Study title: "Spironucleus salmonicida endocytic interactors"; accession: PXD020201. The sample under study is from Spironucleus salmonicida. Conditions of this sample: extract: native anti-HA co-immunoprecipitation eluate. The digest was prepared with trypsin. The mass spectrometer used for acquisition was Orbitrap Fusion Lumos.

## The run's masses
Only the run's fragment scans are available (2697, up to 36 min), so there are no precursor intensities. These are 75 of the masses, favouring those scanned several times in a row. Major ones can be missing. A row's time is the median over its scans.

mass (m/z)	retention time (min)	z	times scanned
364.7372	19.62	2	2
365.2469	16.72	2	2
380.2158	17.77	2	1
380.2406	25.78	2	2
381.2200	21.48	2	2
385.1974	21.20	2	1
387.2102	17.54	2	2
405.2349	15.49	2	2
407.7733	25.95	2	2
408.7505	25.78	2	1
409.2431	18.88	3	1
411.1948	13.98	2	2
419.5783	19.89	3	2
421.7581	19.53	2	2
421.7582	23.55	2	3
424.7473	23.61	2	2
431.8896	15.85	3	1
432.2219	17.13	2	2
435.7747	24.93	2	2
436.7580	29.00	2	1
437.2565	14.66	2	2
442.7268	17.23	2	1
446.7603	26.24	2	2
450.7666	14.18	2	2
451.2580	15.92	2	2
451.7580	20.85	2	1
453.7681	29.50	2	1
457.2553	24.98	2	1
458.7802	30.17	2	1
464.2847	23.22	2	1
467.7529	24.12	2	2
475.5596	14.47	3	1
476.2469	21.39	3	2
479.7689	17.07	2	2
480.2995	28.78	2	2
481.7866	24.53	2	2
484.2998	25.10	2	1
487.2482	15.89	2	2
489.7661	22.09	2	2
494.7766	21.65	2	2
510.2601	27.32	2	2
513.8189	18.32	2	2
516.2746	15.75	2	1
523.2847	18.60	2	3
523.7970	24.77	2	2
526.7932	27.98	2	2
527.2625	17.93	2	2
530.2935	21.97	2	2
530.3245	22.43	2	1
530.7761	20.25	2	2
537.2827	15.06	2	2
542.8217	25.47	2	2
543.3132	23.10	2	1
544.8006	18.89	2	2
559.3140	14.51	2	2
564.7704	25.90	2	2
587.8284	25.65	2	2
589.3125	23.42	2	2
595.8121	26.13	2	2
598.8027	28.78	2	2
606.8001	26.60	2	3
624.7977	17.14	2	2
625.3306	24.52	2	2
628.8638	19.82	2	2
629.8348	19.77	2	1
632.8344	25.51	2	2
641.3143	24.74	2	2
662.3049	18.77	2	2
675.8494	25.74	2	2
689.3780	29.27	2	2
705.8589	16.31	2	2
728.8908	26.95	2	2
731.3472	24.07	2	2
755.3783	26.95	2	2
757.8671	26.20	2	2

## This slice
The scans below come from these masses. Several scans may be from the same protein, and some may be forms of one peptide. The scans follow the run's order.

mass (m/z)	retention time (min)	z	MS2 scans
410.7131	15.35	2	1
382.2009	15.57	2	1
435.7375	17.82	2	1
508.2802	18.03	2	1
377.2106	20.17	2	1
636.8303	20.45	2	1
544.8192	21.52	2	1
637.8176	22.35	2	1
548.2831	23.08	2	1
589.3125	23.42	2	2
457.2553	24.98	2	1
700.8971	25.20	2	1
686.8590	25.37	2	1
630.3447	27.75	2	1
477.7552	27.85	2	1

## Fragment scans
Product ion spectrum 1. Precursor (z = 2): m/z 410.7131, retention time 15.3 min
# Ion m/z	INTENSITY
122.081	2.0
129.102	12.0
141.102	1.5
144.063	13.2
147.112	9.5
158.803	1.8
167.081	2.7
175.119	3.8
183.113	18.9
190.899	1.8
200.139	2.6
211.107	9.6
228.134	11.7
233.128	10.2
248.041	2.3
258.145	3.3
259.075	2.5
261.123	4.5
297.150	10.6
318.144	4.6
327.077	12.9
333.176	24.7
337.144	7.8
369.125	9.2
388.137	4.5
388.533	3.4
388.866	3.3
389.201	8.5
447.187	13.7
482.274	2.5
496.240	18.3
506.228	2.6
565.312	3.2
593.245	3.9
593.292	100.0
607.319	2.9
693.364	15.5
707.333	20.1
Best candidate: INPYGEK
Match confidence: very likely, 95%
Protein: Protein SDA1 (SS50377_14784, V6LKY4)
Fragment annotation:
147.112 → y1
333.176 → y3
496.240 → y4
593.292 → y5
297.150 → y5²⁺
707.333 → y6
228.134 → b2
129.102 → y1-H2O
258.145 → y2-H2O
211.107 → b2-NH3
200.139 → a2
233.128 → int(PY-CO)
261.123 → int(PY)
318.144 → int(PYG)
447.187 → int(PYGE)

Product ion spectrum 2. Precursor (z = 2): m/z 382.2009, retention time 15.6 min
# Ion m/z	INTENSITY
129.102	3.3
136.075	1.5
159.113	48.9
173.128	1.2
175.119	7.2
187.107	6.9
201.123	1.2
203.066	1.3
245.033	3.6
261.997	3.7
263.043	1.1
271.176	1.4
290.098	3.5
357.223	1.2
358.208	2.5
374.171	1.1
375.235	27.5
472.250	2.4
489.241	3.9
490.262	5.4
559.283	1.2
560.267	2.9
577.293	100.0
Best candidate: SVSDSLR
Match confidence: very likely, 90%
Protein: Uncharacterized protein (SS50377_16299, V6LHE9)
Fragment annotation:
175.119 → y1
375.235 → y3
490.262 → y4
577.293 → y5
187.107 → b2
271.176 → y2-NH3
357.223 → y3-H2O
358.208 → y3-NH3
472.250 → y4-H2O
559.283 → y5-H2O
560.267 → y5-NH3
159.113 → a2
173.128 → int(SL-CO)
201.123 → int(SL)
203.066 → int(SD)
290.098 → int(SDS)

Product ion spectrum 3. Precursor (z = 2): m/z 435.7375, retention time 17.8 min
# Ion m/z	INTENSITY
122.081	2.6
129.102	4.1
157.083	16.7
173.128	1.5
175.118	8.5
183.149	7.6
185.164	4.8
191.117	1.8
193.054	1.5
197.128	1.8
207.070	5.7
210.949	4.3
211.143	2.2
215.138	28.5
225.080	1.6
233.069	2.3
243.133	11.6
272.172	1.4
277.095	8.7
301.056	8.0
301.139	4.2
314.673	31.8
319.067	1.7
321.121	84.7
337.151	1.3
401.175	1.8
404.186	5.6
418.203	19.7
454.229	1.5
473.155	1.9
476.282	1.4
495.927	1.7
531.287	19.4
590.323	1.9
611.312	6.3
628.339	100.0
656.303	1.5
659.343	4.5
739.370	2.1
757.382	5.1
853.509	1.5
Best candidate: IEPLNER
Match confidence: near certain, 99%
Protein: Uncharacterized protein (SS50377_18520, V6LDA8)
Fragment annotation:
175.118 → y1
418.203 → y3
531.287 → y4
628.339 → y5
314.673 → y5²⁺
757.382 → y6
243.133 → b2
401.175 → y3-NH3
611.312 → y5-NH3
739.370 → y6-H2O
215.138 → a2
183.149 → int(PL-CO)
211.143 → int(PL)
454.229 → int(EPLN)

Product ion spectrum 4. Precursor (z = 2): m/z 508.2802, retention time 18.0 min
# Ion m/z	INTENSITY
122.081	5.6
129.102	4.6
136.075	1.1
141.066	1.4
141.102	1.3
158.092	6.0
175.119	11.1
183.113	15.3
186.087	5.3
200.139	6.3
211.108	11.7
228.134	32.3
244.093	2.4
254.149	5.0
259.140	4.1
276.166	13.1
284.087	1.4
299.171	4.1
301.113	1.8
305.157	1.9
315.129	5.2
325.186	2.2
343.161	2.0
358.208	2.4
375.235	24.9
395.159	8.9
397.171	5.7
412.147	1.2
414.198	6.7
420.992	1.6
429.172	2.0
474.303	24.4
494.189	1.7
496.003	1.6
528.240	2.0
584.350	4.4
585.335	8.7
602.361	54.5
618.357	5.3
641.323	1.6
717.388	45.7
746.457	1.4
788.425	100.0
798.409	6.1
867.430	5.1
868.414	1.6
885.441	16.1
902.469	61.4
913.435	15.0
Best candidate: INADQVVTR
Match confidence: near certain, 99%
Protein: Protein SDA1 (SS50377_14784, V6LKY4)
Fragment annotation:
175.119 → y1
276.166 → y2
375.235 → y3
474.303 → y4
602.361 → y5
717.388 → y6
788.425 → y7
902.469 → y8
228.134 → b2
299.171 → b3
414.198 → b4
641.323 → b6
158.092 → y1-NH3
259.140 → y2-NH3
358.208 → y3-NH3
584.350 → y5-H2O
585.335 → y5-NH3
885.441 → y8-NH3
211.108 → b2-NH3
397.171 → b4-NH3
200.139 → a2
186.087 → int(NA)
244.093 → int(DQ)
301.113 → int(NAD)
315.129 → int(ADQ)
343.161 → int(DQV)
429.172 → int(NADQ)

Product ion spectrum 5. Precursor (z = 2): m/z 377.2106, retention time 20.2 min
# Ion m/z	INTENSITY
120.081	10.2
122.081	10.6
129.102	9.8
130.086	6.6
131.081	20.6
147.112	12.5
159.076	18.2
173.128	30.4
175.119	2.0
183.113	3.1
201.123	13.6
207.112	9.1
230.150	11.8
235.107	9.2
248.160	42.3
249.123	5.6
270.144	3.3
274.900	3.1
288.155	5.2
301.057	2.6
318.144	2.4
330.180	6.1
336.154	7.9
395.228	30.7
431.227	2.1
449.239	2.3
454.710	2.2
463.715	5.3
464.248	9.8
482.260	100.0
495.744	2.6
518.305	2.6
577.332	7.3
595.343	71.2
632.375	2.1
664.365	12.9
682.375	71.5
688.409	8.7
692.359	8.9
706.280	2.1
Best candidate: ASLSFTK
Match confidence: near certain, 99%
Protein: Uncharacterized protein (SS50377_16299, V6LHE9)
Fragment annotation:
147.112 → y1
248.160 → y2
395.228 → y3
482.260 → y4
595.343 → y5
682.375 → y6
159.076 → b2
129.102 → y1-H2O
130.086 → y1-NH3
230.150 → y2-H2O
464.248 → y4-H2O
577.332 → y5-H2O
664.365 → y6-H2O
131.081 → a2
173.128 → int(SL-CO)
183.113 → int(SL-H2O)
201.123 → int(SL)
207.112 → int(SF-CO)
235.107 → int(SF)
249.123 → int(FT)
270.144 → int(SLS-H2O)
288.155 → int(SLS)
318.144 → int(SFT-H2O)
336.154 → int(SFT)
449.239 → int(LSFT)
120.081 → Imm-F

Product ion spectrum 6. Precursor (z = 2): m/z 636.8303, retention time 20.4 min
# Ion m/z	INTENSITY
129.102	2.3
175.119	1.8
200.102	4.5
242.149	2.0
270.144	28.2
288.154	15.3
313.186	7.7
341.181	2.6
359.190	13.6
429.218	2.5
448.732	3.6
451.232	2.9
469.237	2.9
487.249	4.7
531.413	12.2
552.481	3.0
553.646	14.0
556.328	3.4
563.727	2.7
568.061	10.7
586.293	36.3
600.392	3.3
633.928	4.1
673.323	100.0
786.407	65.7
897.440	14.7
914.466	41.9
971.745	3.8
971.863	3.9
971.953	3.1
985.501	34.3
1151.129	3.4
Best candidate: SSLAQISPENAR
Match confidence: near certain, 99%
Protein: Uncharacterized protein (SS50377_16851, V6LIE2)
Fragment annotation:
175.119 → y1
586.293 → y5
673.323 → y6
786.407 → y7
914.466 → y8
985.501 → y9
288.154 → b3
359.190 → b4
487.249 → b5
897.440 → y8-NH3
448.732 → y8-H2O²⁺
270.144 → b3-H2O
341.181 → b4-H2O
469.237 → b5-H2O
200.102 → int(AQ)
242.149 → int(QI)
313.186 → int(LAQ)

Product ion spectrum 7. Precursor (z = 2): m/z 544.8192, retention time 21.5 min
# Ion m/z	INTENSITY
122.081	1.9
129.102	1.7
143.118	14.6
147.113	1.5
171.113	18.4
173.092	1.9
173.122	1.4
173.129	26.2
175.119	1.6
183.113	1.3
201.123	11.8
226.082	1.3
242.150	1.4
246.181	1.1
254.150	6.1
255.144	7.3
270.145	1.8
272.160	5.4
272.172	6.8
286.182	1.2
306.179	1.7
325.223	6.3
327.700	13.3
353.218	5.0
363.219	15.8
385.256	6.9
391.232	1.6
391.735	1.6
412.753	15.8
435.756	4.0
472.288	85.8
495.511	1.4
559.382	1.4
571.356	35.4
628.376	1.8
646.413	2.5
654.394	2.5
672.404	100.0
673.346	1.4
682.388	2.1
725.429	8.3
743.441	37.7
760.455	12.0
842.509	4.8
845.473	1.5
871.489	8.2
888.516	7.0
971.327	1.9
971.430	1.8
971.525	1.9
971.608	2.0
Best candidate: SLQNSSIIVK
Match confidence: near certain, 99%
Protein: Protein SDA1 (SS50377_14784, V6LKY4)
Fragment annotation:
147.113 → y1
246.181 → y2
559.382 → y5
646.413 → y6
760.455 → y7
888.516 → y8
201.123 → b2
129.102 → y1-H2O
871.489 → y8-NH3
435.756 → y8-H2O²⁺
183.113 → b2-H2O
173.129 → a2

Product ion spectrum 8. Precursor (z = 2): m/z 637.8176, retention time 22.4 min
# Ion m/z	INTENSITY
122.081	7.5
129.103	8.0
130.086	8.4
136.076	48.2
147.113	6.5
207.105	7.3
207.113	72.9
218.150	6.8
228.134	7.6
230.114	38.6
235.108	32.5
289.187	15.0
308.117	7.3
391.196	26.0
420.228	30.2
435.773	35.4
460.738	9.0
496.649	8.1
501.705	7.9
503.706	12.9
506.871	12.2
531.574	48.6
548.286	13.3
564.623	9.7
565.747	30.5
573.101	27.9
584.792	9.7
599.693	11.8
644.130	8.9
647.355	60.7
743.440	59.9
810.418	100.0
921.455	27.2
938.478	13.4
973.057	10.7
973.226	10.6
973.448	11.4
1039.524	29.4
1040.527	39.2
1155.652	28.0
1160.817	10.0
Best candidate: AYTQYVQMAAK via the M+1 peak
Match confidence: near certain, 99%
Protein: Uncharacterized protein (SS50377_16299, V6LHE9)
Fragment annotation:
147.113 → y1
218.150 → y2
289.187 → y3
420.228 → y4
548.286 → y5
647.355 → y6
810.418 → y7
938.478 → y8
1039.524 → y9
235.108 → b2
129.103 → y1-H2O
130.086 → y1-NH3
921.455 → y8-NH3
207.113 → a2
228.134 → int(VQ)
230.114 → int(TQ)
391.196 → int(QYV)
136.076 → Imm-Y
1040.527 → y9 iso1

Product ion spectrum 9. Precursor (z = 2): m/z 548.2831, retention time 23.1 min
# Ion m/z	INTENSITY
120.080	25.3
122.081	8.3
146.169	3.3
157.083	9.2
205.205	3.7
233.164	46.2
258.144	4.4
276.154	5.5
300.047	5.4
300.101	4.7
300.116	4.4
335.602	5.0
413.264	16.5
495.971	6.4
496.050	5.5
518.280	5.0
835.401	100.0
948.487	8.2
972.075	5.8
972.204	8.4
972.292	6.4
Best candidate: FLSTEELEK
Match confidence: near certain, 98%
Protein: Protein SDA1 (SS50377_14784, V6LKY4)
Fragment annotation:
276.154 → y2
518.280 → y4
835.401 → y7
948.487 → y8
258.144 → y2-H2O
233.164 → a2
120.080 → Imm-F

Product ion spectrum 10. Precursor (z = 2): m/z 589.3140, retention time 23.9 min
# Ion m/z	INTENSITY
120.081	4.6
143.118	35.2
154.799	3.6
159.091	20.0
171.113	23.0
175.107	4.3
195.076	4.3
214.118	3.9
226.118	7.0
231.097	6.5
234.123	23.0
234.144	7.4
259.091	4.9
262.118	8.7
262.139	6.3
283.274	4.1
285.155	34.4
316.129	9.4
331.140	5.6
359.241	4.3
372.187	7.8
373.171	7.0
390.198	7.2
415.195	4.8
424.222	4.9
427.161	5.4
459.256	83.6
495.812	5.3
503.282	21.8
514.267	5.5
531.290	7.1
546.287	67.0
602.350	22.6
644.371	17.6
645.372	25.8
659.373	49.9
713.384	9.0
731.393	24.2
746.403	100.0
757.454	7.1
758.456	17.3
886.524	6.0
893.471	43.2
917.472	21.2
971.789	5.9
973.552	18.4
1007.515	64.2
Best candidate: AVNFSLSPQSK
Match confidence: near certain, 99%
Protein: Uncharacterized protein (SS50377_16851, V6LIE2)
Fragment annotation:
234.144 → y2
459.256 → y4
546.287 → y5
659.373 → y6
746.403 → y7
893.471 → y8
1007.515 → y9
171.113 → b2
285.155 → b3
415.195 → b4-NH3
143.118 → a2
214.118 → int(VN)
226.118 → int(PQ)
234.123 → int(NF-CO)
262.118 → int(NF)
120.081 → Imm-F

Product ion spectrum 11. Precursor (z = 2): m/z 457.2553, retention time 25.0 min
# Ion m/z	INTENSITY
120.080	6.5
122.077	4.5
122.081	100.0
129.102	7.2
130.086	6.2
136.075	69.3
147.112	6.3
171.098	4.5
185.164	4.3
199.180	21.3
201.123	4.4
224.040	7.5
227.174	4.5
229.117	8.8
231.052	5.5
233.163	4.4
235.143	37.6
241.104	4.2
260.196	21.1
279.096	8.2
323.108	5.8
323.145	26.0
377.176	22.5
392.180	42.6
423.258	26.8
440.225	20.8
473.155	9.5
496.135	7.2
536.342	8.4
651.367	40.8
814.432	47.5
Best candidate: VYDIYLK
Match confidence: near certain, 99%
Protein: Uncharacterized protein (SS50377_16299, V6LHE9)
Fragment annotation:
147.112 → y1
260.196 → y2
423.258 → y3
536.342 → y4
651.367 → y5
814.432 → y6
129.102 → y1-H2O
130.086 → y1-NH3
235.143 → a2
201.123 → int(DI-CO)
229.117 → int(DI)
279.096 → int(YD)
392.180 → int(YDI)
136.075 → Imm-Y

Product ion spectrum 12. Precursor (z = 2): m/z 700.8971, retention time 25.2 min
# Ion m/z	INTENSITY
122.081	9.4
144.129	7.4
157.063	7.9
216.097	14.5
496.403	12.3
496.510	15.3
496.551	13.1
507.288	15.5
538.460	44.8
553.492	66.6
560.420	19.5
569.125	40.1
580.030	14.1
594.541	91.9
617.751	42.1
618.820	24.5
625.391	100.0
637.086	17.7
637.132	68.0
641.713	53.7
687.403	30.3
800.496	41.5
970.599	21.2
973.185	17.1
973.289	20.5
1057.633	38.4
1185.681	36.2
Best candidate: SQQSGIILQTGIR
Match confidence: very likely, 90%
Protein: Protein kinase domain-containing protein (SS50377_10272, V6LXI9)
Fragment annotation:
687.403 → y6
800.496 → y7
970.599 → y9
1057.633 → y10
1185.681 → y11
216.097 → b2

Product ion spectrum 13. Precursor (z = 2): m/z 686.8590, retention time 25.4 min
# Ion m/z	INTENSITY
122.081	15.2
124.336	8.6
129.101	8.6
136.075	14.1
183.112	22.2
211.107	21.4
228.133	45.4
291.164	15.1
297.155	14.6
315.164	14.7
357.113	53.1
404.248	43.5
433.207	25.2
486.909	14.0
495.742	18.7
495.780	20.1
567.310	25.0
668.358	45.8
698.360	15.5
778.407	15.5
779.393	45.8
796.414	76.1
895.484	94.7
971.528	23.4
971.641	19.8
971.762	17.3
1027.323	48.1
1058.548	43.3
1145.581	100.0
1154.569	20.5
Best candidate: LNSYVQTYLGSK
Match confidence: near certain, 99%
Protein: Uncharacterized protein (SS50377_16299, V6LHE9)
Fragment annotation:
291.164 → y3
404.248 → y4
567.310 → y5
668.358 → y6
796.414 → y7
895.484 → y8
1058.548 → y9
1145.581 → y10
228.133 → b2
315.164 → b3
129.101 → y1-H2O
778.407 → y7-H2O
779.393 → y7-NH3
211.107 → b2-NH3
297.155 → b3-H2O
136.075 → Imm-Y

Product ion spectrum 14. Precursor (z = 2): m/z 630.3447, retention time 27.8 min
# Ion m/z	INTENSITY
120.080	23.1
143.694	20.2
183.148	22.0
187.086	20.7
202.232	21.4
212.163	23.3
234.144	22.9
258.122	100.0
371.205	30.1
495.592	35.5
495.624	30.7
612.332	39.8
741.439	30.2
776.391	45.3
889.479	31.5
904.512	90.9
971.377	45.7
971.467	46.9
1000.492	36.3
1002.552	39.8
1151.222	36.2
Best candidate: AWLIM(+15.99)QGPISK
Match confidence: very likely, 90%
Protein: Uncharacterized protein (SS50377_18520, V6LDA8)
Fragment annotation:
234.144 → y2
776.391 → y7
889.479 → y8
1002.552 → y9
258.122 → b2
371.205 → b3
612.332 → y6-NH3

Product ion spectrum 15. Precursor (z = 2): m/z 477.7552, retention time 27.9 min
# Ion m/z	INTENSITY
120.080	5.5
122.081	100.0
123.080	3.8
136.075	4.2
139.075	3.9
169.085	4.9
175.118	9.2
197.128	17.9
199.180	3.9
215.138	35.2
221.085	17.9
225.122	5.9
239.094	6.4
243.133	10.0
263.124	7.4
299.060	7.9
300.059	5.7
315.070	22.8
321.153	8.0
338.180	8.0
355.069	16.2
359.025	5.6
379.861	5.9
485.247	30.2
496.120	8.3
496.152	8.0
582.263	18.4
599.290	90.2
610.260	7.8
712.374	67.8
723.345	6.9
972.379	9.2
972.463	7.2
Best candidate: ELLNFYR
Match confidence: near certain, 99%
Protein: Protein SDA1 (SS50377_14784, V6LKY4)
Fragment annotation:
175.118 → y1
338.180 → y2
485.247 → y3
599.290 → y4
712.374 → y5
243.133 → b2
321.153 → y2-NH3
582.263 → y4-NH3
225.122 → b2-H2O
215.138 → a2
120.080 → Imm-F
136.075 → Imm-Y

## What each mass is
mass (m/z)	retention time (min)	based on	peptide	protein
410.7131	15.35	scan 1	INPYGEK	Protein SDA1 (V6LKY4)
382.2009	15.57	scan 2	SVSDSLR	Uncharacterized protein (V6LHE9)
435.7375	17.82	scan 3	IEPLNER	Uncharacterized protein (V6LDA8)
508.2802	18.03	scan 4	INADQVVTR	Protein SDA1 (V6LKY4)
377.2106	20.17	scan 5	ASLSFTK	Uncharacterized protein (V6LHE9)
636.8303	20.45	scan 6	SSLAQISPENAR	Uncharacterized protein (V6LIE2)
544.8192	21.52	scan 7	SLQNSSIIVK	Protein SDA1 (V6LKY4)
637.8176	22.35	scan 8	AYTQYVQMAAK via the M+1 peak	Uncharacterized protein (V6LHE9)
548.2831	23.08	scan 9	FLSTEELEK	Protein SDA1 (V6LKY4)
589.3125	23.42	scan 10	AVNFSLSPQSK	Uncharacterized protein (V6LIE2)
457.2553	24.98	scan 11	VYDIYLK	Uncharacterized protein (V6LHE9)
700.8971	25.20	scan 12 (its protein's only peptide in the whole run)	SQQSGIILQTGIR	Protein kinase domain-containing protein (V6LXI9) (rests on one peptide)
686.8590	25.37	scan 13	LNSYVQTYLGSK	Uncharacterized protein (V6LHE9)
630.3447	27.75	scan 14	AWLIM(+15.99)QGPISK	Uncharacterized protein (V6LDA8)
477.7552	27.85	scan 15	ELLNFYR	Protein SDA1 (V6LKY4)

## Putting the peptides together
- Scans 1, 4, 7, 9 and 15: 5 peptides of Protein SDA1 (SS50377_14784, V6LKY4). These scans cover residues 147-156, 454-460, 486-494, 562-568 and 628-636 of its 743 residues.
- Scans 2, 5, 8, 11 and 13: 5 peptides of Uncharacterized protein (SS50377_16299, V6LHE9). These scans cover residues 15-26, 250-256, 422-428, 497-507 and 831-837 of its 989 residues.
- Scans 3 and 14: 2 peptides of Uncharacterized protein (SS50377_18520, V6LDA8). These scans cover residues 180-190 and 272-278 of its 1114 residues.
- Scans 6 and 10: 2 peptides of Uncharacterized protein (SS50377_16851, V6LIE2). These scans cover residues 689-699 and 795-806 of its 920 residues.